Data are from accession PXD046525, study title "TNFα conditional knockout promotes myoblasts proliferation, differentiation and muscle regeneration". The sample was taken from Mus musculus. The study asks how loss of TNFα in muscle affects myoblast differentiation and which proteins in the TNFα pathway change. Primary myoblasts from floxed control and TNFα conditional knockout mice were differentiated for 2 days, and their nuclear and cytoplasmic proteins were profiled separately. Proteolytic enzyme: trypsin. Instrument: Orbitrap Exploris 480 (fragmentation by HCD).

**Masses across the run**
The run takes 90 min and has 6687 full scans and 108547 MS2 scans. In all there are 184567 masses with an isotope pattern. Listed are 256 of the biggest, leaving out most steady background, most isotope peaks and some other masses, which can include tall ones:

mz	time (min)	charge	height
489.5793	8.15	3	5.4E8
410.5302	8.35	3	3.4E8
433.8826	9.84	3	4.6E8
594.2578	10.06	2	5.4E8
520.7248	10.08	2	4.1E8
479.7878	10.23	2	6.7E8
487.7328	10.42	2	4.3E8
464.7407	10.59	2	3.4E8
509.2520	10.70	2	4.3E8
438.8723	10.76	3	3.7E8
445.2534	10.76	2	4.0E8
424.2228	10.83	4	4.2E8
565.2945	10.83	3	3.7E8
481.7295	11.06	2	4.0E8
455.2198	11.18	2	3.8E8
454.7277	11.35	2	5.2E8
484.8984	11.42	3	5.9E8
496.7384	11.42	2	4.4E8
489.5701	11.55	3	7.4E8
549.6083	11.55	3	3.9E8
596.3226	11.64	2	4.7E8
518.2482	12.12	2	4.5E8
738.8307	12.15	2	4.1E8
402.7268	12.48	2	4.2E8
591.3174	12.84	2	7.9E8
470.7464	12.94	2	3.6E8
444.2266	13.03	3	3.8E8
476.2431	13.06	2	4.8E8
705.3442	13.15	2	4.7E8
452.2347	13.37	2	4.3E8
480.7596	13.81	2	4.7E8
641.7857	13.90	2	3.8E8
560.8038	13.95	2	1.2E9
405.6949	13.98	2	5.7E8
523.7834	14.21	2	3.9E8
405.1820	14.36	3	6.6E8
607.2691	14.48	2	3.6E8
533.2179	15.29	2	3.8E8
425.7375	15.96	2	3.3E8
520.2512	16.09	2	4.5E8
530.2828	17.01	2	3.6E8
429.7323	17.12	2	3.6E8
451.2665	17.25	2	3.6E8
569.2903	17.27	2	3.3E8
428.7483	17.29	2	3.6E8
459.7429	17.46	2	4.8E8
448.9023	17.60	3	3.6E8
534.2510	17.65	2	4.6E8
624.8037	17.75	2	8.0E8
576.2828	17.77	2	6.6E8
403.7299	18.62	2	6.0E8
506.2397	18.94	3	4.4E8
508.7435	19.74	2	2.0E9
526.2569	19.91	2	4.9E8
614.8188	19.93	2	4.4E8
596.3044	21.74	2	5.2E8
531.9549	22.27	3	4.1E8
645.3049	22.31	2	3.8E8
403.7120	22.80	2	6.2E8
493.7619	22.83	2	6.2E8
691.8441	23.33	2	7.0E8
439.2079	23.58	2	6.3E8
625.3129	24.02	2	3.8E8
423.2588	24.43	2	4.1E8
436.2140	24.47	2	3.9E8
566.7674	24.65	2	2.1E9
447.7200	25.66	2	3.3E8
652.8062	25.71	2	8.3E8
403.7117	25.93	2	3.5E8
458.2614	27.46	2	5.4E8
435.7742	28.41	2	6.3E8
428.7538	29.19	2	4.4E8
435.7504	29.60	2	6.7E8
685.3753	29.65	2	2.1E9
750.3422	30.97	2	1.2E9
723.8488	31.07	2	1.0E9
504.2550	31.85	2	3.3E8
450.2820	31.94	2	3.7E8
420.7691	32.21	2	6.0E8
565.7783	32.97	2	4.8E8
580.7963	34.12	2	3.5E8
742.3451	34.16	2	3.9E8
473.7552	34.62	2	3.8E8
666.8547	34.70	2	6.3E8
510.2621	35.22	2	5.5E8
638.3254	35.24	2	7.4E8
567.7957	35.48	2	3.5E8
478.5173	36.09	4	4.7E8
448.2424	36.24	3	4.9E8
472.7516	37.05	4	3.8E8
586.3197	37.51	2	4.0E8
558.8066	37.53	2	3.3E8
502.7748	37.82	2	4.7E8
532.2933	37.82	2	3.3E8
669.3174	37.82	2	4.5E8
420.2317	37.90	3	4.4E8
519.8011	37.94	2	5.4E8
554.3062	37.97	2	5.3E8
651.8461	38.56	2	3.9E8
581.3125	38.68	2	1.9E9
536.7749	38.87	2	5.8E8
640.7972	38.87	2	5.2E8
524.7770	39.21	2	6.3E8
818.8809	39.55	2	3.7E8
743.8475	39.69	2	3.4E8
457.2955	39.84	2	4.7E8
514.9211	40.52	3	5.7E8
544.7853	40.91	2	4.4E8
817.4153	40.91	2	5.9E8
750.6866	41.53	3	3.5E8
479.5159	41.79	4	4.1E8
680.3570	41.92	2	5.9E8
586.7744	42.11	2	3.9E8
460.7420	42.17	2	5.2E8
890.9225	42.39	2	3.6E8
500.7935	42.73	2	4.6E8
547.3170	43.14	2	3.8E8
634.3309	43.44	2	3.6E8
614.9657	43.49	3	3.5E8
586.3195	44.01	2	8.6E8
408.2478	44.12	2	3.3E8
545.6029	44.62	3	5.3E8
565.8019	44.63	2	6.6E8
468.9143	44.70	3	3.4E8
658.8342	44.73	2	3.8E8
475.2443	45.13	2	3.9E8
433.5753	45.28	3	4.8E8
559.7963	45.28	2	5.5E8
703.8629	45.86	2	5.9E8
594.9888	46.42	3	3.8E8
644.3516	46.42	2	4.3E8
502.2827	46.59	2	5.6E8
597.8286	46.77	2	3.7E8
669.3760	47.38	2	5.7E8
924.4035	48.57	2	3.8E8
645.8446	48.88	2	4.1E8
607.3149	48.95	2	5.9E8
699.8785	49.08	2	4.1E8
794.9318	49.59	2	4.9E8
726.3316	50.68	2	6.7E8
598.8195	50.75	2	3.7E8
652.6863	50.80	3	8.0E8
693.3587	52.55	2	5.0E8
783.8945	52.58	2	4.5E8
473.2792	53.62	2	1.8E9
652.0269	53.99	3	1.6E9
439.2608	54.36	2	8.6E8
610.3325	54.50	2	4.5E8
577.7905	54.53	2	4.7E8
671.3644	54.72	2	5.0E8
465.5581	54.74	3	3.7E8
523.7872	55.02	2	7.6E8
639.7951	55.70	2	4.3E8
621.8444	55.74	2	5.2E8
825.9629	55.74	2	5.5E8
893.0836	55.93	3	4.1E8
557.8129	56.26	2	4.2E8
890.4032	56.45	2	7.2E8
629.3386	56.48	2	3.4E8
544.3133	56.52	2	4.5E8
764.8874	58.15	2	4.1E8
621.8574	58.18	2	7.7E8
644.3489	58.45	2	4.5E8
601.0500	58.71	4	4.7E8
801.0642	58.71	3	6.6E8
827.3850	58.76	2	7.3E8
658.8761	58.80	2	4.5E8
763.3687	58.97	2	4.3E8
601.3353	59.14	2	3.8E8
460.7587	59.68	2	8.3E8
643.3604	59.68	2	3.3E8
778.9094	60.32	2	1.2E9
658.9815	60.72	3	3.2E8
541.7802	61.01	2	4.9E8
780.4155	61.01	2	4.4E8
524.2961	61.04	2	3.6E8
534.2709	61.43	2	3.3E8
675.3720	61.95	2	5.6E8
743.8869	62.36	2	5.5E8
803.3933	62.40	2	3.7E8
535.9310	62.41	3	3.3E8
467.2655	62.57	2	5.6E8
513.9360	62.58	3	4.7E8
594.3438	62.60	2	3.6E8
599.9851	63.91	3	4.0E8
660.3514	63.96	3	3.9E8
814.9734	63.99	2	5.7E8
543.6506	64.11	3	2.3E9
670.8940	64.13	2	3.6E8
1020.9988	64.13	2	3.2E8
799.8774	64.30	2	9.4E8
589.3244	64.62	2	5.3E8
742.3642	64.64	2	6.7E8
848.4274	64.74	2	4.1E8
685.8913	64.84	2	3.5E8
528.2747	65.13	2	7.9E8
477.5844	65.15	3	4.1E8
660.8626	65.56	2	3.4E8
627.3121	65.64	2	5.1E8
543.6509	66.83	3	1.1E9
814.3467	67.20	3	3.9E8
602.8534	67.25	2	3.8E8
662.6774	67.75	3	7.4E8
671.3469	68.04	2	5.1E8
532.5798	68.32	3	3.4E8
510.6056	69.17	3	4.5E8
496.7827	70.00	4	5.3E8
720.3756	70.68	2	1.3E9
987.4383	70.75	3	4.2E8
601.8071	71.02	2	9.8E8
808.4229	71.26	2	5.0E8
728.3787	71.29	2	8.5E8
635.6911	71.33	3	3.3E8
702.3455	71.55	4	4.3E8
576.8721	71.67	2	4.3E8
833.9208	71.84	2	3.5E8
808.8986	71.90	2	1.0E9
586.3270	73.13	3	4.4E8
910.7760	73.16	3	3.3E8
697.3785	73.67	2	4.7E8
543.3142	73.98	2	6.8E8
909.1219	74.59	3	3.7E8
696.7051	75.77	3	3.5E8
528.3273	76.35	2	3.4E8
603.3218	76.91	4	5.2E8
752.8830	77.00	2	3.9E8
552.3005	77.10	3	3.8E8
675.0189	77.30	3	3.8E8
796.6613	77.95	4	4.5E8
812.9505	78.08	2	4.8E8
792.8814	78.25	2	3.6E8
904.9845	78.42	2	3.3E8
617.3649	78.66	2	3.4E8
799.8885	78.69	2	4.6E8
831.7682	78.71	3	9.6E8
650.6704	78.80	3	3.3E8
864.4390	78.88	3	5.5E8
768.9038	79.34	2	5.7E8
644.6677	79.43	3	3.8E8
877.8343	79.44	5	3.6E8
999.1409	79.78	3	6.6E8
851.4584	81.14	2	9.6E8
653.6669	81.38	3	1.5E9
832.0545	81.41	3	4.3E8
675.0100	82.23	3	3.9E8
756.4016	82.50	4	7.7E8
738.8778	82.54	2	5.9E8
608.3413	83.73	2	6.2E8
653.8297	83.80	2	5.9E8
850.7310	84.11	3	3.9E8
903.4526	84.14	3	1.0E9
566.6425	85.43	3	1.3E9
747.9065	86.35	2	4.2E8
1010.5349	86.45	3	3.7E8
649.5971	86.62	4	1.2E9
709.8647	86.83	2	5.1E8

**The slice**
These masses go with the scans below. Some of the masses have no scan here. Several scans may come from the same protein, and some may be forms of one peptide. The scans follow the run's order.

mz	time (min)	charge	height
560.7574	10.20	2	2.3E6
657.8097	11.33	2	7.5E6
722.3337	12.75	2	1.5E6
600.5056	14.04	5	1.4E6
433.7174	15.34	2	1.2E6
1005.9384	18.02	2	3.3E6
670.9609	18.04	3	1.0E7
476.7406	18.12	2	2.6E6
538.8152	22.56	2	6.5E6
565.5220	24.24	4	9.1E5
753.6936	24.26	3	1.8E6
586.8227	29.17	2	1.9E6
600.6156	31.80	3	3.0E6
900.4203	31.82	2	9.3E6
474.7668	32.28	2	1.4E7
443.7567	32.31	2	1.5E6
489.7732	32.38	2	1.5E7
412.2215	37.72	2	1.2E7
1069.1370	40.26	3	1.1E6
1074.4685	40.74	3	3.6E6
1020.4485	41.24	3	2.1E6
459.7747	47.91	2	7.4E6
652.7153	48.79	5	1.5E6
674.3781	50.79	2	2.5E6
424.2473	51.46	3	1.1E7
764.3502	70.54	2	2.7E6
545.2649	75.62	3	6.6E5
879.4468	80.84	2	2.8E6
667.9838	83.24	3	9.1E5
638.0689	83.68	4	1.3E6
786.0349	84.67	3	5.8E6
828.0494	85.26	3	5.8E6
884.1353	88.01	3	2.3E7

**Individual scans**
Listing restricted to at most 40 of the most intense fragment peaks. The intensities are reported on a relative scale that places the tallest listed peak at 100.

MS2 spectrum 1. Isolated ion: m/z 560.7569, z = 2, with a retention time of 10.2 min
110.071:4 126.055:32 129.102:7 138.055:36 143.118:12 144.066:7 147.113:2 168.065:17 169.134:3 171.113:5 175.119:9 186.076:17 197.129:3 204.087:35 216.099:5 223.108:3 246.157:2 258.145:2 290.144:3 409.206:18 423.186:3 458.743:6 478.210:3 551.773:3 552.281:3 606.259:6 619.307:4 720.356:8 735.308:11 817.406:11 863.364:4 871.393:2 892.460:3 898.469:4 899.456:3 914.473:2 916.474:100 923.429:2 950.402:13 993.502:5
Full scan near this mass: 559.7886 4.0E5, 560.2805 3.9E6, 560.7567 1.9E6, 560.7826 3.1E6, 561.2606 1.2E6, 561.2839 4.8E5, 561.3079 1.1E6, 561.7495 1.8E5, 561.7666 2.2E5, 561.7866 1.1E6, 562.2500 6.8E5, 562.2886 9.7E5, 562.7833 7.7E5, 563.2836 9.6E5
Ion assignments: {"y1": 175.119, "y2": 246.157, "y4": 478.210, "y5": 606.259, "y6": 735.308, "y7": 863.364, "y8": 950.402, "b2": 171.113, "b3": 258.145, "y7-H2O²⁺": 423.186, "a2": 143.118}
First choice: GISQEQCEAR (almost certain)

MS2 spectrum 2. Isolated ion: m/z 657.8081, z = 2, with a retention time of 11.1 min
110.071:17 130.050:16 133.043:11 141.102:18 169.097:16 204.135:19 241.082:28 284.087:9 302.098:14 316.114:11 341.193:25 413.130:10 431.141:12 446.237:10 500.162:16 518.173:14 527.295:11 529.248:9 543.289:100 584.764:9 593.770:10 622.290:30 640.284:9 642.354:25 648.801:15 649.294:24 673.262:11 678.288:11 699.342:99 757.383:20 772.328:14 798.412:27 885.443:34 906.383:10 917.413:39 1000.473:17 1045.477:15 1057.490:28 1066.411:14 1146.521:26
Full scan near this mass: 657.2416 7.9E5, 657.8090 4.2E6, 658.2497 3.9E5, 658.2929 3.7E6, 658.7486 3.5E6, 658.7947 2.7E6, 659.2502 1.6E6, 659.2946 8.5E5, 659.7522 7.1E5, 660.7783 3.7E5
Ion assignments: {"y4": 446.237, "y5": 543.289, "y6": 642.354, "y7": 757.383, "y8": 917.413, "y9": 1045.477, "y10": 1146.521, "y11²⁺": 622.290, "b2": 169.097, "b6": 673.262, "b7": 772.328, "a2": 141.102, "parent-H2O²⁺": 648.801, "parent-NH3²⁺": 649.294, "C(cam) immonium": 133.043}
First choice: APTQC(cam)DVPPSSR (almost certain)

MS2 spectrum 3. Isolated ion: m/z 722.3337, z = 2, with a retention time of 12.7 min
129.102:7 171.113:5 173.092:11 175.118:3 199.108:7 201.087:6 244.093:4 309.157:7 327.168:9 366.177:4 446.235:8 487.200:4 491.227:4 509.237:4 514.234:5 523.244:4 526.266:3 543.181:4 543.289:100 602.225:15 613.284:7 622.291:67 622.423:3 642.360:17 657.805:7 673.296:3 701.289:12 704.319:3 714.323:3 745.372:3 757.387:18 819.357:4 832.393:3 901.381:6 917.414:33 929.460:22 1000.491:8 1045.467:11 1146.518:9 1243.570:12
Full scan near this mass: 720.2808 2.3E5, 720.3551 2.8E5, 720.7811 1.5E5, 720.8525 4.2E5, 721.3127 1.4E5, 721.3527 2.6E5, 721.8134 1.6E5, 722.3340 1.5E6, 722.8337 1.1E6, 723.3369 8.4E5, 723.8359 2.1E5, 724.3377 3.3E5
Compared with scan 2, the neutral mass is about 129.05 Da heavier. Shared peaks include scan 2's y4, y5, y6, y7, y8, y9, y10 and y11²⁺. Shifted by that mass: scan 2's b7 to 901.381 (b8 here).
Ion assignments: {"y1": 175.118, "y4": 446.235, "y5": 543.289, "y6": 642.360, "y7": 757.387, "y8": 917.414, "y9": 1045.467, "y9²⁺": 523.244, "y10": 1146.518, "y11": 1243.570, "y11²⁺": 622.291, "y12²⁺": 657.805, "b2": 201.087, "b8": 901.381, "y5-NH3": 526.266, "y9-H2O²⁺": 514.234, "y11-H2O²⁺": 613.284, "b5-H2O": 509.237, "a2": 173.092, "int PT-CO": 171.113, "int PT": 199.108, "int PTQ-H2O": 309.157, "int PTQ": 327.168, "int PTQC(cam)": 487.200, "int PTQC(cam)D": 602.225, "int PTQC(cam)DV": 701.289}
First choice: EAPTQC(cam)DVPPSSR (almost certain)

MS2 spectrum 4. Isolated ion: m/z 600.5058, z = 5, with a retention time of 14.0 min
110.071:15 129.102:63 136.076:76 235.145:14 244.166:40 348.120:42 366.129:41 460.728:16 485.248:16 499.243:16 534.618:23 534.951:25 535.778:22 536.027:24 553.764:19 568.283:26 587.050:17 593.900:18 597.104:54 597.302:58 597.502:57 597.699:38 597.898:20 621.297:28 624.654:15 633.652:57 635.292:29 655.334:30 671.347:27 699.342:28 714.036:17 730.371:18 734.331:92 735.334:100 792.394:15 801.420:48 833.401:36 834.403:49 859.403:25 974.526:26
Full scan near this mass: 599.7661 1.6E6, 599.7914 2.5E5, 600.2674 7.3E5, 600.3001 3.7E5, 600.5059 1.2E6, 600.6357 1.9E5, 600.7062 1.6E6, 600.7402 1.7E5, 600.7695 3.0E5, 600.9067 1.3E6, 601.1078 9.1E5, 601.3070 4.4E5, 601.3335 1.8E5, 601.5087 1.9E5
Ion assignments: {"y2": 244.166, "y6": 730.371, "y7": 859.403, "y14²⁺": 801.420, "y14³⁺": 534.618, "b5": 655.334, "b6": 792.394, "b7²⁺": 460.728, "b9²⁺": 553.764, "b10²⁺": 635.292, "b11²⁺": 699.342, "b16³⁺": 633.652, "b17³⁺": 671.347, "b18³⁺": 714.036, "b21³⁺": 833.401, "y1-H2O": 129.102, "parent-NH3⁵⁺": 597.104, "H immonium": 110.071, "Y immonium": 136.076, "y14³⁺ iso1": 534.951, "parent-NH3⁵⁺ iso1": 597.302, "parent-NH3⁵⁺ iso2": 597.502, "parent-NH3⁵⁺ iso3": 597.699}
First choice: TYRPHHQEGYKPGPLHIQEQTEQPK (almost certain)

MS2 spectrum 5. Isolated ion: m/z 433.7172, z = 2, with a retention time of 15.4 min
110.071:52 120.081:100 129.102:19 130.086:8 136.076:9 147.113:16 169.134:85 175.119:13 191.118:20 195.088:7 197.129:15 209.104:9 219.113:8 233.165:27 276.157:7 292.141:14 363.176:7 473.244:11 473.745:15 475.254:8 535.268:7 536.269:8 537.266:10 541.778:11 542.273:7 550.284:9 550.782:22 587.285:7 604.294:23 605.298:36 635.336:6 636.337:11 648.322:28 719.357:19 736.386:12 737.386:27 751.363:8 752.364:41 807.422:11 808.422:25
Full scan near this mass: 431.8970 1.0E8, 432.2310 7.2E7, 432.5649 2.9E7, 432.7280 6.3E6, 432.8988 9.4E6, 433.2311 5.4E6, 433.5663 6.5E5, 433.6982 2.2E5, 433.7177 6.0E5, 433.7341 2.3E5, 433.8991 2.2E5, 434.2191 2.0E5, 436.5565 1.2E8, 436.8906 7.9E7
Ion assignments: {"y1": 147.113, "y5": 648.322, "y6": 719.357, "b2": 219.113, "y1-H2O": 129.102, "y1-NH3": 130.086, "a2": 191.118, "F immonium": 120.081}
First choice: FAEEDKK (less likely); FASGDLEK (less likely)
Different peptides fit this precursor.

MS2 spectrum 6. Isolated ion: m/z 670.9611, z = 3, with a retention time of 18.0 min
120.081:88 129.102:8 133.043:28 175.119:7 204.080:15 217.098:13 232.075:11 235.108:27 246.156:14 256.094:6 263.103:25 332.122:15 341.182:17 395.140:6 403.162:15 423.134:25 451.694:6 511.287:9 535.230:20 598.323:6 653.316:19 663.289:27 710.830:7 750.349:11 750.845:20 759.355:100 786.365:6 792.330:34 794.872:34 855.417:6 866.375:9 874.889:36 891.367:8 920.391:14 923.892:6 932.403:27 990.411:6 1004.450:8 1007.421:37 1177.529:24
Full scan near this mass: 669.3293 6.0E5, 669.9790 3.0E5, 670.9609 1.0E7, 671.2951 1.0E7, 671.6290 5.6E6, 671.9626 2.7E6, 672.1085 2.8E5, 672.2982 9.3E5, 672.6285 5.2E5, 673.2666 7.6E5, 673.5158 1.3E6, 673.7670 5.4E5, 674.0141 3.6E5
Ion assignments: {"y1": 175.119, "y2": 246.156, "y4": 535.230, "y5": 663.289, "y6": 792.330, "y7": 920.391, "y8": 1007.421, "y10": 1177.529, "y11²⁺": 653.316, "y12²⁺": 710.830, "y13²⁺": 759.355, "y14²⁺": 794.872, "y15²⁺": 874.889, "y16²⁺": 932.403, "b2": 263.103, "b3": 423.134, "b8": 891.367, "b9": 1004.450, "y7-H2O²⁺": 451.694, "y13-H2O²⁺": 750.349, "y13-NH3²⁺": 750.845, "y14-NH3²⁺": 786.365, "y15-NH3²⁺": 866.375, "y16-NH3²⁺": 923.892, "a2": 235.108, "a3": 395.140, "int C(cam)A-CO": 204.080, "int C(cam)A": 232.075, "int PDK": 341.182, "int PDKGI": 511.287, "int PDKGIS": 598.323, "F immonium": 120.081, "C(cam) immonium": 133.043}
First choice: FDC(cam)APDKGISQEQC(cam)EAR (almost certain)

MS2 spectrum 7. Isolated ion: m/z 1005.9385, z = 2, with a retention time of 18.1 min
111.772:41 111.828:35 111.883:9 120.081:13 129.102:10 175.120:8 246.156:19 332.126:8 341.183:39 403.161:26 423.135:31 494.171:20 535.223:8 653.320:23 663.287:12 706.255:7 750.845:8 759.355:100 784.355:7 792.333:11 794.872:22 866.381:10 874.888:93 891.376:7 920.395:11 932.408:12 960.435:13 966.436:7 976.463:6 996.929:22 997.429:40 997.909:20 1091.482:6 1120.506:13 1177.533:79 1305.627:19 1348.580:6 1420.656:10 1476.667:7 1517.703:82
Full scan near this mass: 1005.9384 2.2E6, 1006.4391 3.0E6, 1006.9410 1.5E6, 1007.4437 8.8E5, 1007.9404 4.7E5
The same neutral mass as scan 6, in a different charge state and at about the same time. The peaks in common include scan 6's y6, y7, y10, y11²⁺, y13²⁺, y14²⁺, y15²⁺ and y16²⁺.
Ion assignments: {"y1": 175.120, "y2": 246.156, "y4": 535.223, "y5": 663.287, "y6": 792.333, "y7": 920.395, "y9": 1120.506, "y10": 1177.533, "y11": 1305.627, "y11²⁺": 653.320, "y12": 1420.656, "y13": 1517.703, "y13²⁺": 759.355, "y14²⁺": 794.872, "y15²⁺": 874.888, "y16²⁺": 932.408, "b3": 423.135, "b4": 494.171, "b6": 706.255, "b8": 891.376, "b10": 1091.482, "b12": 1348.580, "b13": 1476.667, "y13-NH3²⁺": 750.845, "y15-NH3²⁺": 866.381, "parent-H2O²⁺": 996.929, "parent-NH3²⁺": 997.429, "int PDK": 341.183, "F immonium": 120.081}
First choice: FDC(cam)APDKGISQEQC(cam)EAR (almost certain)

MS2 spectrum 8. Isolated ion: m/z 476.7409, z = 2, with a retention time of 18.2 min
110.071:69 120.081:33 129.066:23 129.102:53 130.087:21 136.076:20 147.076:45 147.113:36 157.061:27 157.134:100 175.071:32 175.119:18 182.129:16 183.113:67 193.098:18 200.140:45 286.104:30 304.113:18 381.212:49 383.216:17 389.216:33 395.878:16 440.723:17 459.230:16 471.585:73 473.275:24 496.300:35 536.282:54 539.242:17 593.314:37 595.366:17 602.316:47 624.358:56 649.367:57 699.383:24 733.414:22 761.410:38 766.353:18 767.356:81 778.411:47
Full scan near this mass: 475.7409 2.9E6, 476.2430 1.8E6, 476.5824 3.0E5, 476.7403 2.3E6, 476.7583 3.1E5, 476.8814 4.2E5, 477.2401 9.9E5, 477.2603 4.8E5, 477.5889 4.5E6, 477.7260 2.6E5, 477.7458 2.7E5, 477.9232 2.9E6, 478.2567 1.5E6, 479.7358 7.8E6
Ion assignments: {"y1": 147.113, "y3": 389.216, "y4": 536.282, "y5": 649.367, "y6": 778.411, "b2": 175.071, "b3": 304.113, "y1-H2O": 129.102, "y1-NH3": 130.087, "b2-H2O": 157.061, "b3-H2O": 286.104, "a2": 147.076, "F immonium": 120.081}
First choice: SSELFNQK (almost certain)

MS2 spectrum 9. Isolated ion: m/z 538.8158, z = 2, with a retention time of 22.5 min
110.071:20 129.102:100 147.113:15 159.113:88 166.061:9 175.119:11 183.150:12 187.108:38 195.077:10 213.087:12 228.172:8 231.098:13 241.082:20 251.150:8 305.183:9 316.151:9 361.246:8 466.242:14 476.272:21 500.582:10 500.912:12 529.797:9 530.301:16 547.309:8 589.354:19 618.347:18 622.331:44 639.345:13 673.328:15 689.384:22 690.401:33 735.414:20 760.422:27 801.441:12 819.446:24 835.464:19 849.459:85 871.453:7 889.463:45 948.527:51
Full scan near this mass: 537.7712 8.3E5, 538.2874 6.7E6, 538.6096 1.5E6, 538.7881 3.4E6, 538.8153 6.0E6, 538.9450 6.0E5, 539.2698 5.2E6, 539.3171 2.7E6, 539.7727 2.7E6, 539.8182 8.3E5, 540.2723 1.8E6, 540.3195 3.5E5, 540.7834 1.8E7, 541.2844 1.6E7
Ion assignments: {"y1": 175.119, "y4": 466.242, "y6": 622.331, "y7": 735.414, "y8": 849.459, "y9": 948.527, "b2": 228.172, "parent-NH3²⁺": 530.301}
First choice: KVNLGVGAYR (almost certain)
Likely co-fragmented peptide: SVEAAAELSAK, 2+, precursor 538.29. Ions: y1 147.113, b2 187.108, y3 305.183, b3 316.151, y5 547.309, y6 618.347, y7 689.384, y8 760.422, y9 889.463

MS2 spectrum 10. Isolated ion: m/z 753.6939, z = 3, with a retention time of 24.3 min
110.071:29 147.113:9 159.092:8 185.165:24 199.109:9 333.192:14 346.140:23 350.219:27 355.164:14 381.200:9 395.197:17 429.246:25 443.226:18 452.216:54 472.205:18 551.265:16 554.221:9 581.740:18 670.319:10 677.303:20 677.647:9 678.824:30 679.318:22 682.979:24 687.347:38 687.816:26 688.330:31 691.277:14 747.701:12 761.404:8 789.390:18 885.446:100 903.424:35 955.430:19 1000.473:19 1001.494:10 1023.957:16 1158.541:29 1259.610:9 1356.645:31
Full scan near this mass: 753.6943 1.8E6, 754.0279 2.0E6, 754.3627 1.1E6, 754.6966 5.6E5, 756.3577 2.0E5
Ion assignments: {"y1": 147.113, "y2": 333.192, "y5": 687.347, "y7": 885.446, "y7²⁺": 443.226, "y12": 1356.645, "y12²⁺": 678.824, "y17²⁺": 955.430, "y18²⁺": 1023.957, "b3": 350.219, "b7": 789.390, "b7²⁺": 395.197, "b8": 903.424, "b8²⁺": 452.216, "b9": 1000.473, "b10²⁺": 551.265, "b11": 1158.541, "b12": 1259.610, "b13²⁺": 687.816, "y5-NH3": 670.319, "a2": 185.165, "int PT": 199.109, "int PEQ": 355.164, "int PTGTD": 472.205, "H immonium": 110.071, "W immonium": 159.092}
First choice: VLHAC(cam)AHNPTGTDPTPEQWK (almost certain)

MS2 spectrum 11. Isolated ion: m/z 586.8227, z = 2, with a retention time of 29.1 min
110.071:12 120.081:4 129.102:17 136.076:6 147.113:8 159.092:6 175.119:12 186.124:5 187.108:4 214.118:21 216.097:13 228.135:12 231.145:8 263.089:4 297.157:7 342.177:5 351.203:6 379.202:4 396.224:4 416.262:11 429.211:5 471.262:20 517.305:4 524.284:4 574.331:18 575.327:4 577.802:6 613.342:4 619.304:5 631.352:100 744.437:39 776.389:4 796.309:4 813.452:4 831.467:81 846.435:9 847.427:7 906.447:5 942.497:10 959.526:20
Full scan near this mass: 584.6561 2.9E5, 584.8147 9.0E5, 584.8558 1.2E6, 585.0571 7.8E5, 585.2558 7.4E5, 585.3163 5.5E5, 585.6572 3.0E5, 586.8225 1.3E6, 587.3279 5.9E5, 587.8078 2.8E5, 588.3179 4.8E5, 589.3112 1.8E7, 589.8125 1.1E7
Ion assignments: {"y1": 175.119, "y4": 416.262, "y5": 517.305, "y6": 574.331, "y7": 631.352, "y8": 744.437, "y9": 831.467, "y10": 959.526, "b3": 214.118, "b4": 342.177, "b5": 429.211, "y7-H2O": 613.342, "y9-H2O": 813.452, "y10-NH3": 942.497, "y10-H2O²⁺": 471.262, "b6-H2O": 524.284, "a3": 186.124, "int QS": 216.097, "int VQ": 228.135}
First choice: GGVQSLGGTGALR (almost certain)

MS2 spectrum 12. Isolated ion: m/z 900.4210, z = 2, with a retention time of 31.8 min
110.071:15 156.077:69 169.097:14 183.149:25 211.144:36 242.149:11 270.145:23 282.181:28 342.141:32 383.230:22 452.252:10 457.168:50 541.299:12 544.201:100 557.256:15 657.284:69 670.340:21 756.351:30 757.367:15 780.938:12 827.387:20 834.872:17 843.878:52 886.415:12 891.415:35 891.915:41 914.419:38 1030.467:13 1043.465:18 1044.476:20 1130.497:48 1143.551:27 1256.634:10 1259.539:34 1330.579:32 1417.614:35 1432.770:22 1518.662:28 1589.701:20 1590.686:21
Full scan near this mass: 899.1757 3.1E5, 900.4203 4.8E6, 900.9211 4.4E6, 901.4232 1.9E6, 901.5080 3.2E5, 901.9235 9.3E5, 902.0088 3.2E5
Ion assignments: {"y1": 156.077, "y3": 342.141, "y4": 457.168, "y5": 544.201, "y6": 657.284, "y7": 756.351, "y8": 827.387, "y9": 914.419, "y10": 1043.465, "y11": 1130.497, "y12": 1259.539, "y13": 1330.579, "y14": 1417.614, "y15": 1518.662, "y16": 1589.701, "y17²⁺": 843.878, "b2": 211.144, "b3": 282.181, "b4": 383.230, "b6": 541.299, "b7": 670.340, "b8": 757.367, "b9": 886.415, "b11": 1044.476, "b12": 1143.551, "b13": 1256.634, "y17-H2O²⁺": 834.872, "b5-H2O": 452.252, "a2": 183.149, "parent-H2O²⁺": 891.415, "int PA": 169.097, "int PAT": 270.145, "int PATSAE": 557.256, "H immonium": 110.071, "parent-H2O²⁺ iso1": 891.915}
First choice: LPATSAESESAVISDGEH (almost certain)

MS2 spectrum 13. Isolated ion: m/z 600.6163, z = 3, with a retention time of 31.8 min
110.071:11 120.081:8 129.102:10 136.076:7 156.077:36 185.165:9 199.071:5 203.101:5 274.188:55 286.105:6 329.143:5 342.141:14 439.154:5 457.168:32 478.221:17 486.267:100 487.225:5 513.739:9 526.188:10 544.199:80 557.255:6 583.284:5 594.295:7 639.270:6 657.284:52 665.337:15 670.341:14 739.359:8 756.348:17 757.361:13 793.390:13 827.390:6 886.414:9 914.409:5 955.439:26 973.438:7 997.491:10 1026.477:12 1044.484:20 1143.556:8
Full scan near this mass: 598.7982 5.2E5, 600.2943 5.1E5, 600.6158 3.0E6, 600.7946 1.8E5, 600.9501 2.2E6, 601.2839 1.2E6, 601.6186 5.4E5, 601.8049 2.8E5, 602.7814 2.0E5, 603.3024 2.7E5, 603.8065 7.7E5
Same neutral mass as scan 12, in a different charge state and at about the same time. Shared peaks include that scan's b12, y1, y3, y4, y5, y6, y7 and y8.
Ion assignments: {"y1": 156.077, "y3": 342.141, "y4": 457.168, "y5": 544.199, "y6": 657.284, "y6²⁺": 329.143, "y7": 756.348, "y8": 827.390, "b7": 670.341, "b9": 886.414, "b10": 973.438, "b11": 1044.484, "b12": 1143.556, "y4-H2O": 439.154, "y5-H2O": 526.188, "y6-H2O": 639.270, "b8-H2O": 739.359, "b10-H2O": 955.439, "b11-H2O": 1026.477, "int PATSAE": 557.255, "H immonium": 110.071}
First choice: LPATSAESESAVISDGEH (almost certain)

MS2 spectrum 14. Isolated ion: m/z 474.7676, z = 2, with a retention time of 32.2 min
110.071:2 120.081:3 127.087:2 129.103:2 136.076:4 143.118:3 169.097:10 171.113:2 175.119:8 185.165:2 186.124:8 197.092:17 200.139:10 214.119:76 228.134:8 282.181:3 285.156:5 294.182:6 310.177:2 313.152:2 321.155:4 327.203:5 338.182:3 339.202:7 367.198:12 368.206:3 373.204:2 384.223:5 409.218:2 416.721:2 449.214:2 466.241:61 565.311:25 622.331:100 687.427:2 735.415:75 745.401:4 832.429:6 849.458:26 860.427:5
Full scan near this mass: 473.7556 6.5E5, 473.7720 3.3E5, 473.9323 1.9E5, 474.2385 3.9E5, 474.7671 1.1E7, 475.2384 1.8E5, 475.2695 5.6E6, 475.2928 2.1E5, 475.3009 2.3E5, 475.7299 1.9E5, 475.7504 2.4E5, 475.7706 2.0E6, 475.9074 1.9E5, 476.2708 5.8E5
Relative to scan 9, this peptide measures about 128.10 Da lighter. Shared peaks include scan 9's y1, y4, y6, y7 and y8.
Ion assignments: {"y1": 175.119, "y2": 338.182, "y3": 409.218, "y4": 466.241, "y5": 565.311, "y6": 622.331, "y7": 735.415, "y8": 849.458, "b2": 214.119, "b3": 327.203, "b4": 384.223, "y2-NH3": 321.155, "y4-NH3": 449.214, "y8-NH3": 832.429, "y8-NH3²⁺": 416.721, "b2-NH3": 197.092, "b3-NH3": 310.177, "b4-NH3": 367.198, "a2": 186.124, "int LG-CO": 143.118, "int LG": 171.113, "int NL-CO": 200.139, "int NL": 228.134, "int NLG": 285.156, "Y immonium": 136.076}
First choice: VNLGVGAYR (almost certain)

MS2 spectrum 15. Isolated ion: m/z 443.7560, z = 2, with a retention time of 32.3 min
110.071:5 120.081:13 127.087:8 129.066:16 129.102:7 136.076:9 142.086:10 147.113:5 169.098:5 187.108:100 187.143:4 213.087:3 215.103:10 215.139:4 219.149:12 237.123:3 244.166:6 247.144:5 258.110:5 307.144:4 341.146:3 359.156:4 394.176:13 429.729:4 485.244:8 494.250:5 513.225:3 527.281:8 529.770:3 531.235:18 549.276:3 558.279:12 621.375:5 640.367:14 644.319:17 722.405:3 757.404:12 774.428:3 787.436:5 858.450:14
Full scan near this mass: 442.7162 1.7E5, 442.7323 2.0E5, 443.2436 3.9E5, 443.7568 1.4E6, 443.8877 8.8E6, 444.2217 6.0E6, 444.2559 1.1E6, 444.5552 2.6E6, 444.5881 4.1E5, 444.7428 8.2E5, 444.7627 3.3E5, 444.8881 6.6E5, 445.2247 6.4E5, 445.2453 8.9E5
Ion assignments: {"y1": 147.113, "y2": 244.166, "y5": 527.281, "y6": 640.367, "y7": 787.436, "b2": 247.144, "y1-H2O": 129.102, "a2": 219.149, "F immonium": 120.081}
First choice: VFLGPEPK (highly likely)

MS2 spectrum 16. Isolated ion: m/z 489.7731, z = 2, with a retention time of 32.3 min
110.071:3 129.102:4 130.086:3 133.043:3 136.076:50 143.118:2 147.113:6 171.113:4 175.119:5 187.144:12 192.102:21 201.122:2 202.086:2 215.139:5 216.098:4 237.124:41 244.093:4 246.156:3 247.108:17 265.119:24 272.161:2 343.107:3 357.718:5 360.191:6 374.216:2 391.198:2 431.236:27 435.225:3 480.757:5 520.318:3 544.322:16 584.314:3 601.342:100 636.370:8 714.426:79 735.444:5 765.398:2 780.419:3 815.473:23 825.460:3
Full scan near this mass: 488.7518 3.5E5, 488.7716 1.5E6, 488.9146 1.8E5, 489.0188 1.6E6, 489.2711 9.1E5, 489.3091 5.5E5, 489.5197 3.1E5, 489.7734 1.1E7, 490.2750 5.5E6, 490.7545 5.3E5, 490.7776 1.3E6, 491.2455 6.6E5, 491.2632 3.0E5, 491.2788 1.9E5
Ion assignments: {"y1": 175.119, "y2": 246.156, "y3": 374.216, "y4": 431.236, "y5": 544.322, "y6": 601.342, "y7": 714.426, "y7²⁺": 357.718, "y8": 815.473, "b2": 265.119, "b4": 435.225, "y6-NH3": 584.314, "b2-H2O": 247.108, "b3-H2O": 360.191, "a2": 237.124, "int IG-CO": 143.118, "int IG": 171.113, "int TI-CO": 187.144, "int TI": 215.139, "int TIG": 272.161, "Y immonium": 136.076}
First choice: YTIGLGQAR (almost certain)

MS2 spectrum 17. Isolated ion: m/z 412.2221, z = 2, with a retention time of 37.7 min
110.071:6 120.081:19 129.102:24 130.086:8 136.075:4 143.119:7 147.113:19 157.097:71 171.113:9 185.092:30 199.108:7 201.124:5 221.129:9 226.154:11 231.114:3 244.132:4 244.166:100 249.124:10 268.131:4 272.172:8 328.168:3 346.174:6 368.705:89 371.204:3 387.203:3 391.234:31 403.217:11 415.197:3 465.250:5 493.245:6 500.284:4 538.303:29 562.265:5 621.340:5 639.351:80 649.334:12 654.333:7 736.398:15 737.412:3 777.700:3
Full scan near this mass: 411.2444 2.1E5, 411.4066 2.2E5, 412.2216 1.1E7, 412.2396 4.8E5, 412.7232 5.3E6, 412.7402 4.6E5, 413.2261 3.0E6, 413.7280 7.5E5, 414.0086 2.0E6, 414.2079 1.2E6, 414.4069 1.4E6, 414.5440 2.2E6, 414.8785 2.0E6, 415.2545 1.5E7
Ion assignments: {"y1": 147.113, "y2": 244.166, "y3": 391.234, "y4": 538.303, "y5": 639.351, "y6": 736.398, "y6²⁺": 368.705, "b2": 185.092, "y1-H2O": 129.102, "y1-NH3": 130.086, "y2-H2O": 226.154, "y5-H2O": 621.340, "b3-H2O": 268.131, "b4-H2O": 415.197, "b5-H2O": 562.265, "a2": 157.097, "parent-H2O²⁺": 403.217, "int PT-CO": 171.113, "int PT": 199.108, "int TF-CO": 221.129, "int TF-H2O": 231.114, "int TF": 249.124, "int PTF-H2O": 328.168, "int PTF": 346.174, "int PTFF": 493.245, "F immonium": 120.081}
First choice: SPTFFPK (almost certain)

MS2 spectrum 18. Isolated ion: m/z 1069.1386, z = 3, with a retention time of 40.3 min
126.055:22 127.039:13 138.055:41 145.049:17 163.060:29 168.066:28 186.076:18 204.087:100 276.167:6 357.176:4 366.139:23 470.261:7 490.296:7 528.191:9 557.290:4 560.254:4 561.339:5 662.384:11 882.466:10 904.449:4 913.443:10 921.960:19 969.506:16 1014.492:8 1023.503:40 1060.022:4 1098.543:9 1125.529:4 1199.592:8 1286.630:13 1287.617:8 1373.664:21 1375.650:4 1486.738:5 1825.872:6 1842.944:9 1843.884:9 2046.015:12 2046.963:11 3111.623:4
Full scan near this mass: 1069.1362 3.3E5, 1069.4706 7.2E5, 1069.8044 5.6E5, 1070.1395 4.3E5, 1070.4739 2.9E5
Ion assignments: {"y2": 276.167, "y4": 490.296, "y5": 561.339, "y6": 662.384, "y8": 882.466, "y9": 969.506, "y10": 1098.543, "y11": 1199.592, "y12": 1286.630, "y13": 1373.664, "y14": 1486.738, "b3": 357.176, "b4": 470.261, "b5": 557.290, "HexNAc fragment": 138.055, "HexNAc-2H2O": 168.066, "HexNAc-H2O": 186.076, "HexNAc": 204.087, "HexHexNAc": 366.139, "Hex2HexNAc": 528.191, "Y0²⁺": 921.960, "Y1²⁺": 1023.503, "Y0": 1842.944, "Y1": 2046.015}
First choice: LENLSSTESGYTATLTR with an N-glycan of about 1362 Da, composition not settled (highly likely)

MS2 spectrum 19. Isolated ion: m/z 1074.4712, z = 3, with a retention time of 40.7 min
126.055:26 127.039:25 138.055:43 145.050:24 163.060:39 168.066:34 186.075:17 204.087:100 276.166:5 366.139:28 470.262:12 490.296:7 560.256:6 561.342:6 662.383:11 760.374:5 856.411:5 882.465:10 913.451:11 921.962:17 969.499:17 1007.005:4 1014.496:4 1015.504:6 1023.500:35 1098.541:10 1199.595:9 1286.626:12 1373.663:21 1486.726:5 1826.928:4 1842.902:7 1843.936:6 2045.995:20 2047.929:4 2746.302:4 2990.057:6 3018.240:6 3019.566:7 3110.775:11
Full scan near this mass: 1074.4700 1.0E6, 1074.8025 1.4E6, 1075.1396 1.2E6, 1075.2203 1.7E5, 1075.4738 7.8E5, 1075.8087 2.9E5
Ion assignments: {"y2": 276.166, "y4": 490.296, "y5": 561.342, "y6": 662.383, "y8": 882.465, "y9": 969.499, "y10": 1098.541, "y11": 1199.595, "y12": 1286.626, "y13": 1373.663, "y14": 1486.726, "b4": 470.262, "b8-H2O": 856.411, "HexNAc fragment": 138.055, "HexNAc-2H2O": 168.066, "HexNAc-H2O": 186.075, "HexNAc": 204.087, "HexHexNAc": 366.139, "Y0²⁺": 921.962, "Y1²⁺": 1023.500, "Y0": 1842.902, "Y1": 2045.995}
First choice: LEN(HexNAc2Hex6)LSSTESGYTATLTR (highly likely)

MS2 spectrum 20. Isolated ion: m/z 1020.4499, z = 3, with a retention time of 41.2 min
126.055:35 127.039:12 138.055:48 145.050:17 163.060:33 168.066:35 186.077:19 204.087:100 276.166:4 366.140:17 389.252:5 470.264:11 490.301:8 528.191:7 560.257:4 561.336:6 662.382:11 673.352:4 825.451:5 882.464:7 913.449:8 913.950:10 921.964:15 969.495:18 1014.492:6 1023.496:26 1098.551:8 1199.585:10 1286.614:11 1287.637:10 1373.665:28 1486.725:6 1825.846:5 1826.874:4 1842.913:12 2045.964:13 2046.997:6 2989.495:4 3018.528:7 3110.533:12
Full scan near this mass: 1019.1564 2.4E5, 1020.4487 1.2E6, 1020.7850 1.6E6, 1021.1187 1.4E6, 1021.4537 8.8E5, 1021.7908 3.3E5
Ion assignments: {"y2": 276.166, "y3": 389.252, "y4": 490.301, "y5": 561.336, "y6": 662.382, "y7": 825.451, "y8": 882.464, "y9": 969.495, "y10": 1098.551, "y11": 1199.585, "y12": 1286.614, "y13": 1373.665, "y14": 1486.725, "b4": 470.264, "HexNAc fragment": 138.055, "HexNAc-2H2O": 168.066, "HexNAc-H2O": 186.077, "HexNAc": 204.087, "HexHexNAc": 366.140, "Hex2HexNAc": 528.191, "Y0²⁺": 921.964, "Y1²⁺": 1023.496, "Y0": 1842.913, "Y1": 2045.964}
First choice: LEN(HexNAc2Hex5)LSSTESGYTATLTR (highly likely)

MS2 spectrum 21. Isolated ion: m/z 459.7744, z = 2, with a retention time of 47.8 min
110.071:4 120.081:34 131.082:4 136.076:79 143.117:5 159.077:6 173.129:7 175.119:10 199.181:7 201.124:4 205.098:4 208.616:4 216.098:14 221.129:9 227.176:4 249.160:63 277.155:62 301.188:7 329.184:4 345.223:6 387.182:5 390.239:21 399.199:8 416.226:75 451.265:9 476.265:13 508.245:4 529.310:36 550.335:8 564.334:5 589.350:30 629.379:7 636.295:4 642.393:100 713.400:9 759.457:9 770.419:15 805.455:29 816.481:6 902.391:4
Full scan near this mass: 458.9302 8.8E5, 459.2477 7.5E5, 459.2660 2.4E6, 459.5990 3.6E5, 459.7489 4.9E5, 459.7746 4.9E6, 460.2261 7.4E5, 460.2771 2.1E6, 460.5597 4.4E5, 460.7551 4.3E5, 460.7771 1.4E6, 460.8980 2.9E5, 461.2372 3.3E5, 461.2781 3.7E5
Ion assignments: {"y1": 175.119, "y4": 416.226, "y4²⁺": 208.616, "y5": 529.310, "y6": 642.393, "y7": 805.455, "b2": 277.155, "b3": 390.239, "y4-NH3": 399.199, "a2": 249.160, "parent-NH3²⁺": 451.265, "int LL-CO": 199.181, "int LL": 227.176, "Y immonium": 136.076}
First choice: IYLLPSGR (almost certain)

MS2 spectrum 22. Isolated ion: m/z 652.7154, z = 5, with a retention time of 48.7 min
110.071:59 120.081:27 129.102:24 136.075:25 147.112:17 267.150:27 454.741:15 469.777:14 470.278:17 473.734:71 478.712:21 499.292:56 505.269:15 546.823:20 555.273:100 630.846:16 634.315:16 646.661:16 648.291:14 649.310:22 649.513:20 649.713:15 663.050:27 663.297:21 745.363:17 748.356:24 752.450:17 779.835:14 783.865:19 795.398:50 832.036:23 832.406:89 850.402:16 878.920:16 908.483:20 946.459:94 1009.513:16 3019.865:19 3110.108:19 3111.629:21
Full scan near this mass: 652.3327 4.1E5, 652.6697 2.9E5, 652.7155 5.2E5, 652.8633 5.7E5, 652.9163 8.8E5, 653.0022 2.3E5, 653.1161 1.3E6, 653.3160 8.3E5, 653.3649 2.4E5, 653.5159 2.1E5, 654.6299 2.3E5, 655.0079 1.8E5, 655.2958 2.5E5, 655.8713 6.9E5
Ion assignments: {"y1": 147.112, "y5": 499.292, "y14²⁺": 745.363, "b8²⁺": 478.712, "b14²⁺": 779.835, "y1-H2O": 129.102, "b11-H2O²⁺": 648.291, "parent-NH3⁵⁺": 649.310, "H immonium": 110.071, "F immonium": 120.081, "parent-NH3⁵⁺ iso1": 649.513, "parent-NH3⁵⁺ iso2": 649.713}
First choice: RPFTN(deam)DHSLDEGMGLVHSNTATEHIPSPAK (about even)

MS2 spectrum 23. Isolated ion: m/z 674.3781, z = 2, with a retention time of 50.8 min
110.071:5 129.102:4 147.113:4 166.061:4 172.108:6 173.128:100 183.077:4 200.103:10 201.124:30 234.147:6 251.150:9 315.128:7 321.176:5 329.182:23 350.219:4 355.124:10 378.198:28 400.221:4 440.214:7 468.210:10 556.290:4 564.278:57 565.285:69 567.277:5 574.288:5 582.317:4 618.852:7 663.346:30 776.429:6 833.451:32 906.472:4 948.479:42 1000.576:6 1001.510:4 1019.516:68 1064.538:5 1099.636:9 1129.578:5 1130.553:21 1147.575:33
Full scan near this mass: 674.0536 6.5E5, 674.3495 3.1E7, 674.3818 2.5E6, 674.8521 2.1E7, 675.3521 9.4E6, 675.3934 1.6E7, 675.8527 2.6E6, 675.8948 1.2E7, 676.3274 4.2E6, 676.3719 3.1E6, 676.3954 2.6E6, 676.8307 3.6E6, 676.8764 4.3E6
Ion assignments: {"y1": 147.113, "y10²⁺": 582.317, "y1-H2O": 129.102}
First choice: LAPEIITATQYK (less likely)
Likely co-fragmented peptide: SIQADGLVWGSSK, 2+, precursor 674.35. Ions: b2 201.124, y2 234.147, y3 321.176, b3 329.182, y4 378.198, b4 400.221, y5 564.278, y6 663.346, y7 776.429, y8 833.451, y9 948.479, y10 1019.516, y11 1147.575

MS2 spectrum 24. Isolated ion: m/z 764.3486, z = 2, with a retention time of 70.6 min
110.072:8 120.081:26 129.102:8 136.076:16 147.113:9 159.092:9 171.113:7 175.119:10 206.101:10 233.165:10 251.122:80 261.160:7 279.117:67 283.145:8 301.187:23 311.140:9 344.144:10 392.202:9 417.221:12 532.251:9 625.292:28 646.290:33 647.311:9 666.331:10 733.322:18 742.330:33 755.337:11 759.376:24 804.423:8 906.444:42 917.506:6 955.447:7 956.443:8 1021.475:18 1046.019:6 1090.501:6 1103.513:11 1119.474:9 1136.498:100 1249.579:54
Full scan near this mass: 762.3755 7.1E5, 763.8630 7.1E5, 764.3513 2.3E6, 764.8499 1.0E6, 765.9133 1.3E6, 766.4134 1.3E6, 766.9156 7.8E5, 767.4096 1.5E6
Ion assignments: {"y1": 175.119, "y3": 417.221, "y4": 532.251, "y5": 646.290, "y6": 759.376, "y7": 906.444, "y8": 1021.475, "y9": 1136.498, "y10": 1249.579, "y10²⁺": 625.292, "b2": 279.117, "b3": 392.202, "y9-NH3": 1119.474, "a2": 251.122, "parent-H2O²⁺": 755.337, "int FL-CO": 233.165, "int FL": 261.160, "int LN(deam)D": 344.144, "F immonium": 120.081}
First choice: MFLN(deam)DFLNDQNR (almost certain)

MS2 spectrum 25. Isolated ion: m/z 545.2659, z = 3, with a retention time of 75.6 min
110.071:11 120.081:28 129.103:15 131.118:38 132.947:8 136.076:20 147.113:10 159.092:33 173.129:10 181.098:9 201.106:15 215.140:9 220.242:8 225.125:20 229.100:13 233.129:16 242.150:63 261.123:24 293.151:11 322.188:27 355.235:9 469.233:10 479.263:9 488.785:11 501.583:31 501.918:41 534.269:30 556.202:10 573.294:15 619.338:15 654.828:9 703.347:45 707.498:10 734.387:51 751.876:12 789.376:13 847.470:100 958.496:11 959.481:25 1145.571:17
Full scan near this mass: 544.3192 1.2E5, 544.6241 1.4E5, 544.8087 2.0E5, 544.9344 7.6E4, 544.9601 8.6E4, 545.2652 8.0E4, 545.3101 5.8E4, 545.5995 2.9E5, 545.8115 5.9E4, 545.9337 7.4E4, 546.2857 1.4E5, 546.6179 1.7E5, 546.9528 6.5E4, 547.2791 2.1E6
Ion assignments: {"y4²⁺": 293.151, "y6": 789.376, "y8": 959.481, "y9": 1145.571, "y9²⁺": 573.294, "y10²⁺": 654.828, "y11²⁺": 703.347, "y11³⁺": 469.233, "y12²⁺": 751.876, "y12³⁺": 501.583, "b2": 229.100, "a2": 201.106, "H immonium": 110.071, "F immonium": 120.081, "Y immonium": 136.076, "W immonium": 159.092, "y12³⁺ iso1": 501.918}
First choice: MPPYWGLGFHLC(cam)R (almost certain)

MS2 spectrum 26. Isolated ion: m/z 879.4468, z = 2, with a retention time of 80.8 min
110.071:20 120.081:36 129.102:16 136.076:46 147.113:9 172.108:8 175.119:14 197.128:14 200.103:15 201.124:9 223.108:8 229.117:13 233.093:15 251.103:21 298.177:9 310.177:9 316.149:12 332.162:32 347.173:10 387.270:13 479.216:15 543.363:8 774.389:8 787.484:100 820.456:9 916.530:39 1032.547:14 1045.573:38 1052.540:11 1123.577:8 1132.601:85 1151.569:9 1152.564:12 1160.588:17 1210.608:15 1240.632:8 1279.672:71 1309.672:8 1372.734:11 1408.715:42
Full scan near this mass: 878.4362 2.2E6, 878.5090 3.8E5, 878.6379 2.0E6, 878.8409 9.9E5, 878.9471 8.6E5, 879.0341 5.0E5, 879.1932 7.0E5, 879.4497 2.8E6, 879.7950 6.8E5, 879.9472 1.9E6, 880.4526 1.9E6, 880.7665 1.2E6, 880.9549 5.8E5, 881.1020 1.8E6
Ion assignments: {"y1": 175.119, "y3": 387.270, "y5": 543.363, "y7": 787.484, "y8": 916.530, "y9": 1045.573, "y10": 1132.601, "y11": 1279.672, "y12": 1408.715, "b2": 251.103, "b4": 479.216, "b2-H2O": 233.093, "b3-H2O": 332.162, "a2": 223.108, "int VE-CO": 201.124, "int VE": 229.117, "int SVE": 316.149, "F immonium": 120.081, "Y immonium": 136.076}
First choice: YSVEFSEEPFGVIVR (almost certain)

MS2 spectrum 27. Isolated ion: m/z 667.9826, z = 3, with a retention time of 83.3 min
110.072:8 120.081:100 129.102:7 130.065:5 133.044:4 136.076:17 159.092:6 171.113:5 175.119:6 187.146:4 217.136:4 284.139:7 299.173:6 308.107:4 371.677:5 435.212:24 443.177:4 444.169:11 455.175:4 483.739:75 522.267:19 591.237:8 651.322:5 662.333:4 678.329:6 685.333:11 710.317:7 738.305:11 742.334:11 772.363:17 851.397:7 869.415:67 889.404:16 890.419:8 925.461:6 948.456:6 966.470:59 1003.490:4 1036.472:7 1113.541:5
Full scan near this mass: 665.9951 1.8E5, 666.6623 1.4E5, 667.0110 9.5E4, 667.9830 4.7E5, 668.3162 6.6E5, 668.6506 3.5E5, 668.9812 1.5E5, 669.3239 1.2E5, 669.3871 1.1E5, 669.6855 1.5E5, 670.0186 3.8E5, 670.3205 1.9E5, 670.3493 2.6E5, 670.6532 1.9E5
Ion assignments: {"y1": 175.119, "y4": 522.267, "y5": 685.333, "y6": 772.363, "y7": 869.415, "y7²⁺": 435.212, "y8": 966.470, "y8²⁺": 483.739, "y9": 1113.541, "b2": 171.113, "b3": 299.173, "b6": 742.334, "b7": 889.404, "b8": 1036.472, "y8-H2O": 948.456, "int PW": 284.139, "int C(cam)F": 308.107, "int PWC(cam)": 444.169, "int C(cam)FF": 455.175, "int PWC(cam)F": 591.237, "int PWC(cam)FF": 738.305, "F immonium": 120.081, "C(cam) immonium": 133.044, "Y immonium": 136.076, "W immonium": 159.092}
First choice: IGQPWC(cam)FFPPSYPSYR (almost certain)

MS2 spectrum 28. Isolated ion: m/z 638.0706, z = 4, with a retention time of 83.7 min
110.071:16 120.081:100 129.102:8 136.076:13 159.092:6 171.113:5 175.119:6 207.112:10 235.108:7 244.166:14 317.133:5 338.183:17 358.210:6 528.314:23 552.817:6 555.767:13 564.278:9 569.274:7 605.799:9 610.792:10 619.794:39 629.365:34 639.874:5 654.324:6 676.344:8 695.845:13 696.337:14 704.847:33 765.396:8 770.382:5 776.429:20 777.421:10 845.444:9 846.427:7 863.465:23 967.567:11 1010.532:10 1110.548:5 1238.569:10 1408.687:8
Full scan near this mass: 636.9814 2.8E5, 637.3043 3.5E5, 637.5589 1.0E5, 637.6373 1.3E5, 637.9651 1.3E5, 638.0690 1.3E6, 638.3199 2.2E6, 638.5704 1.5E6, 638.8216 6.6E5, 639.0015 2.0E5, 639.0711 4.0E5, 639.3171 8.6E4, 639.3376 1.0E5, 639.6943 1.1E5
Ion assignments: {"y2": 244.166, "y3": 358.210, "y5": 528.314, "y6": 629.365, "y7": 776.429, "y8": 863.465, "y9": 1010.532, "b10²⁺": 555.767, "b11": 1238.569, "b11²⁺": 619.794, "b12²⁺": 676.344, "b13": 1408.687, "b13²⁺": 704.847, "y1-H2O": 129.102, "y8-H2O": 845.444, "y8-NH3": 846.427, "b11-H2O²⁺": 610.792, "b13-H2O²⁺": 695.845, "b13-NH3²⁺": 696.337, "a2": 171.113, "int FS-CO": 207.112, "int FS": 235.108, "int SHI": 338.183, "H immonium": 110.071, "F immonium": 120.081, "W immonium": 159.092}
First choice: TPGTWSHITEQIGMFSFTGLNPK (almost certain)

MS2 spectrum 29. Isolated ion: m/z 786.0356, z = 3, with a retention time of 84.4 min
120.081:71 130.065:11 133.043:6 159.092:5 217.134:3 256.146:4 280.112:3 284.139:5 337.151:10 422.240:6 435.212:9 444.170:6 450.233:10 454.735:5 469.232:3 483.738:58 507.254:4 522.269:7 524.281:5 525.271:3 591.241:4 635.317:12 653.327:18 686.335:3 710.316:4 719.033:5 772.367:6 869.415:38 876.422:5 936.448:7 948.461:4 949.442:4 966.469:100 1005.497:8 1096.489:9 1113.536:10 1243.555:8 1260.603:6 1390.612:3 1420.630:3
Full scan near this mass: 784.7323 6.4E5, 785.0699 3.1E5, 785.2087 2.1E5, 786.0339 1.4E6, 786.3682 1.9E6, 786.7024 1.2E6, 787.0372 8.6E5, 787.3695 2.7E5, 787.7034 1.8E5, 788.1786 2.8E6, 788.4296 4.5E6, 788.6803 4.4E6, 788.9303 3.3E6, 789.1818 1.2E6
Compared with scan 27, this peptide measures about 354.16 Da heavier. The peaks in common include scan 27's y4, y6, y7, y7²⁺, y8, y8²⁺ and y9. Moved by the same mass: scan 27's b2 to 525.271 (b5 here), b3 to 653.327 (b6 here), b6 to 1096.489 (b9 here), b7 to 1243.555 (b10 here), b8 to 1390.612 (b11 here).
Ion assignments: {"y4": 522.269, "y6": 772.367, "y7": 869.415, "y7²⁺": 435.212, "y8": 966.469, "y8²⁺": 483.738, "y9": 1113.536, "y10": 1260.603, "y11": 1420.630, "b5": 525.271, "b6": 653.327, "b8": 936.448, "b9": 1096.489, "b10": 1243.555, "b11": 1390.612, "y8-H2O": 948.461, "y8-NH3": 949.442, "b3-H2O": 337.151, "b4-H2O": 450.233, "b5-H2O": 507.254, "b6-H2O": 635.317, "int PW-CO": 256.146, "int PW": 284.139, "int PWC(cam)": 444.170, "int PQIGQ": 524.281, "int PWC(cam)F": 591.241, "F immonium": 120.081, "C(cam) immonium": 133.043, "W immonium": 159.092}
First choice: EPQIGQPWC(cam)FFPPSYPSYR (almost certain)

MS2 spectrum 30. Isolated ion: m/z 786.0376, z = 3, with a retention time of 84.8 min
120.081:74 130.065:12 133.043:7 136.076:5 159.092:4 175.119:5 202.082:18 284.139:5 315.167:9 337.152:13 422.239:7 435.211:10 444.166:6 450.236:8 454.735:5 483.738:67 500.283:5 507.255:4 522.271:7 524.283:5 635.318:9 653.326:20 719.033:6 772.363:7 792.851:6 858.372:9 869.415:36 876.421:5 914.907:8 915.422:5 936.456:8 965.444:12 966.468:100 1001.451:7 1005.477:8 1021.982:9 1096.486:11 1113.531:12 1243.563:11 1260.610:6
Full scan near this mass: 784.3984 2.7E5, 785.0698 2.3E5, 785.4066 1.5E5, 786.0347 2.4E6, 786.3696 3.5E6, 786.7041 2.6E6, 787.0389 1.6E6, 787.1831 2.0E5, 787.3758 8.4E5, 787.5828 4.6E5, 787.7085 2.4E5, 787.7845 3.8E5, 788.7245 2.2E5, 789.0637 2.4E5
Same precursor as scan 29 and at about the same time. Recurring here: scan 29's y4, y6, y7, y7²⁺, y8, y8²⁺, y9 and y10.
Ion assignments: {"y1": 175.119, "y4": 522.271, "y6": 772.363, "y7": 869.415, "y7²⁺": 435.211, "y8": 966.468, "y8²⁺": 483.738, "y9": 1113.531, "y10": 1260.610, "b6": 653.326, "b8": 936.456, "b9": 1096.486, "b10": 1243.563, "b3-H2O": 337.152, "b4-H2O": 450.236, "b5-H2O": 507.255, "b6-H2O": 635.318, "int PW": 284.139, "int PQIGQ": 524.283, "F immonium": 120.081, "C(cam) immonium": 133.043, "Y immonium": 136.076, "W immonium": 159.092}
First choice: EPQIGQPWC(cam)FFPPSYPSYR (almost certain)

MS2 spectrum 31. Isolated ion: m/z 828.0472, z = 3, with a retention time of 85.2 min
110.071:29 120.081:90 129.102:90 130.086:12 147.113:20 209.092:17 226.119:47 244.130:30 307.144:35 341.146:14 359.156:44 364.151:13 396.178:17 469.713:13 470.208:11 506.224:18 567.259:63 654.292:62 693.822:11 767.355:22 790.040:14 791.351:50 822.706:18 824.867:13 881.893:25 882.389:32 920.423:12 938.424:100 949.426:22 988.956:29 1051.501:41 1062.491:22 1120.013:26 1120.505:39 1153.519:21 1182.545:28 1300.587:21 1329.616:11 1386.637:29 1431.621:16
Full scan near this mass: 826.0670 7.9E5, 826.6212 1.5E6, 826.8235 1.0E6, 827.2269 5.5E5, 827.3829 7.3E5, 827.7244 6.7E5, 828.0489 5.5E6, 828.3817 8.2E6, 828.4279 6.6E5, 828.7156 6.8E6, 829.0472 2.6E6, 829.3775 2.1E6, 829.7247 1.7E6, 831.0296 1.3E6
Ion assignments: {"y1": 147.113, "y2": 307.144, "y3": 470.208, "y4": 567.259, "y5": 654.292, "y6": 791.351, "y6²⁺": 396.178, "y7": 938.424, "y7²⁺": 469.713, "y8": 1051.501, "y9": 1182.545, "y10": 1329.616, "y11": 1386.637, "y11²⁺": 693.822, "y12²⁺": 767.355, "y13²⁺": 824.867, "y14²⁺": 881.893, "y16²⁺": 988.956, "y17²⁺": 1062.491, "y18²⁺": 1120.013, "b2": 244.130, "b3": 359.156, "b4": 506.224, "b8": 949.426, "b10": 1153.519, "b11": 1300.587, "b12": 1431.621, "y1-H2O": 129.102, "y1-NH3": 130.086, "b2-H2O": 226.119, "b3-H2O": 341.146, "int DFT": 364.151, "H immonium": 110.071, "F immonium": 120.081, "y14²⁺ iso1": 882.389}
First choice: DKDFTLNDFGFMIFHSPYC(cam)K (almost certain)

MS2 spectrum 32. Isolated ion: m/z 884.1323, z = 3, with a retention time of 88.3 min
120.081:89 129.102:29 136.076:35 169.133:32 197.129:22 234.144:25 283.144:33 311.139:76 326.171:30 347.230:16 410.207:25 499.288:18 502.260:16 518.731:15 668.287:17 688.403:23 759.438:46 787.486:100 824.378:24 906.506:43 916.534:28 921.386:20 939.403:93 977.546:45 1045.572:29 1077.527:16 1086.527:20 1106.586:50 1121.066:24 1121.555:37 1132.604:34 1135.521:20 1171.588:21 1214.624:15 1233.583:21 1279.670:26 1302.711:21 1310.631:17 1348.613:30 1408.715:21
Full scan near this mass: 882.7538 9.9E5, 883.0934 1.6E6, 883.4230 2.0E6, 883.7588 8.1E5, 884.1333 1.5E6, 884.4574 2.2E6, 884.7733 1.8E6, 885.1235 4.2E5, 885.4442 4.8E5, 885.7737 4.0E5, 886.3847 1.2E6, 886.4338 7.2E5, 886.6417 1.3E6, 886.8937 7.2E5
Relative to scan 26, the neutral mass is about 892.50 Da heavier. Recurring here: that scan's y7, y8, y9, y10, y11 and y12.
Ion assignments: {"y7": 787.486, "y8": 916.534, "y9": 1045.572, "y10": 1132.604, "y11": 1279.670, "y12": 1408.715, "b5": 499.288, "F immonium": 120.081, "Y immonium": 136.076}
First choice: VLSQAPSPLYSVEFSEEPFGVIVR (highly likely)
Likely co-fragmented peptide: FYVPPTQEDGVDPVEAFAQNVLSK, 3+, precursor 884.10. Ions: y2 234.144, b2 311.139, y3 347.230, b3 410.207, y6 688.403, y7 759.438, y8 906.506, y9 977.546, y10 1106.586, b11 1233.583, y12 1302.711, b12 1348.613

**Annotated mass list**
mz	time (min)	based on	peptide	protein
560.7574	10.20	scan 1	GISQEQCEAR	Gaa
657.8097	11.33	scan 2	APTQC(cam)DVPPSSR	Gaa
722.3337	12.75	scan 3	EAPTQC(cam)DVPPSSR	Gaa
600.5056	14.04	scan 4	TYRPHHQEGYKPGPLHIQEQTEQPK	Gaa
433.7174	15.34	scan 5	FAEEDKK (only a guess)	-
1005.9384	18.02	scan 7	FDC(cam)APDKGISQEQC(cam)EAR	Gaa
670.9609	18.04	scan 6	FDC(cam)APDKGISQEQC(cam)EAR	Gaa
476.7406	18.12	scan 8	SSELFNQK	Hmgcs1
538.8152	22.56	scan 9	KVNLGVGAYR	Got1
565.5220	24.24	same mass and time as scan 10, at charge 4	VLHAC(cam)AHNPTGTDPTPEQWK	Got1
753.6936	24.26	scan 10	VLHAC(cam)AHNPTGTDPTPEQWK	Got1
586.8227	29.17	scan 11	GGVQSLGGTGALR	Got1
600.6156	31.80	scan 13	LPATSAESESAVISDGEH	Hmgcs1 (or a close relative)
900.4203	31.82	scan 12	LPATSAESESAVISDGEH	Hmgcs1 (or a close relative)
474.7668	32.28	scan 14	VNLGVGAYR	Got1
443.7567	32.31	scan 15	VFLGPEPK	Gaa
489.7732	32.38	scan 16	YTIGLGQAR	Hmgcs1
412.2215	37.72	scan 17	SPTFFPK	Gaa
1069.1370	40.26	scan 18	LENLSSTESGYTATLTR with an N-glycan of about 1362 Da, composition not settled	Gaa
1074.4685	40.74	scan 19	LEN(HexNAc2Hex6)LSSTESGYTATLTR	Gaa
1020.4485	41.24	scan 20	LEN(HexNAc2Hex5)LSSTESGYTATLTR	Gaa
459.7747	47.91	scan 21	IYLLPSGR	Got1
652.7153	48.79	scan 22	RPFTN(deam)DHSLDEGMGLVHSNTATEHIPSPAK (uncertain)	Hmgcs1, if the peptide is right
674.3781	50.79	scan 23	LAPEIITATQYK (only a guess)	Peak1, if the peptide is right
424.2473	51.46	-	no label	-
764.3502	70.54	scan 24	MFLN(deam)DFLNDQNR	Hmgcs1
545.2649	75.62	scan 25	MPPYWGLGFHLC(cam)R	Gaa
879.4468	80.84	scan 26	YSVEFSEEPFGVIVR	Gaa
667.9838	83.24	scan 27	IGQPWC(cam)FFPPSYPSYR	Gaa
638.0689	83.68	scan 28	TPGTWSHITEQIGMFSFTGLNPK	Got1
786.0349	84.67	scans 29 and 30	EPQIGQPWC(cam)FFPPSYPSYR	Gaa
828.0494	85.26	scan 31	DKDFTLNDFGFMIFHSPYC(cam)K	Hmgcs1
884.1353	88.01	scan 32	VLSQAPSPLYSVEFSEEPFGVIVR	Gaa

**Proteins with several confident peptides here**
- Scans 1, 2, 3, 4, 6, 7, 15, 17, 18, 19, 20, 25, 26, 27, 29, 30 and 32: 13 peptides of Lysosomal alpha-glucosidase (Gaa, P70699). These scans cover residues 52-106, 119-154, 156-162, 200-223, 341-348 and 363-375 of its 953 residues.
- Scans 8, 12, 13, 16, 24 and 31: 5 peptides of Hydroxymethylglutaryl-CoA synthase, cytoplasmic (Hmgcs1, Q8JZK9). These scans cover residues 47-55, 250-269, 278-289, 323-330 and 503-520 of its 520 residues. 1 of the peptides could also come from a close relative. Scan 22 may belong here too.
- Scans 9, 10, 11, 14, 21 and 28: 6 peptides of Aspartate aminotransferase, cytoplasmic (Got1, P05201). These scans cover residues 33-42, 102-114, 188-207, 347-369 and 380-387 of its 413 residues.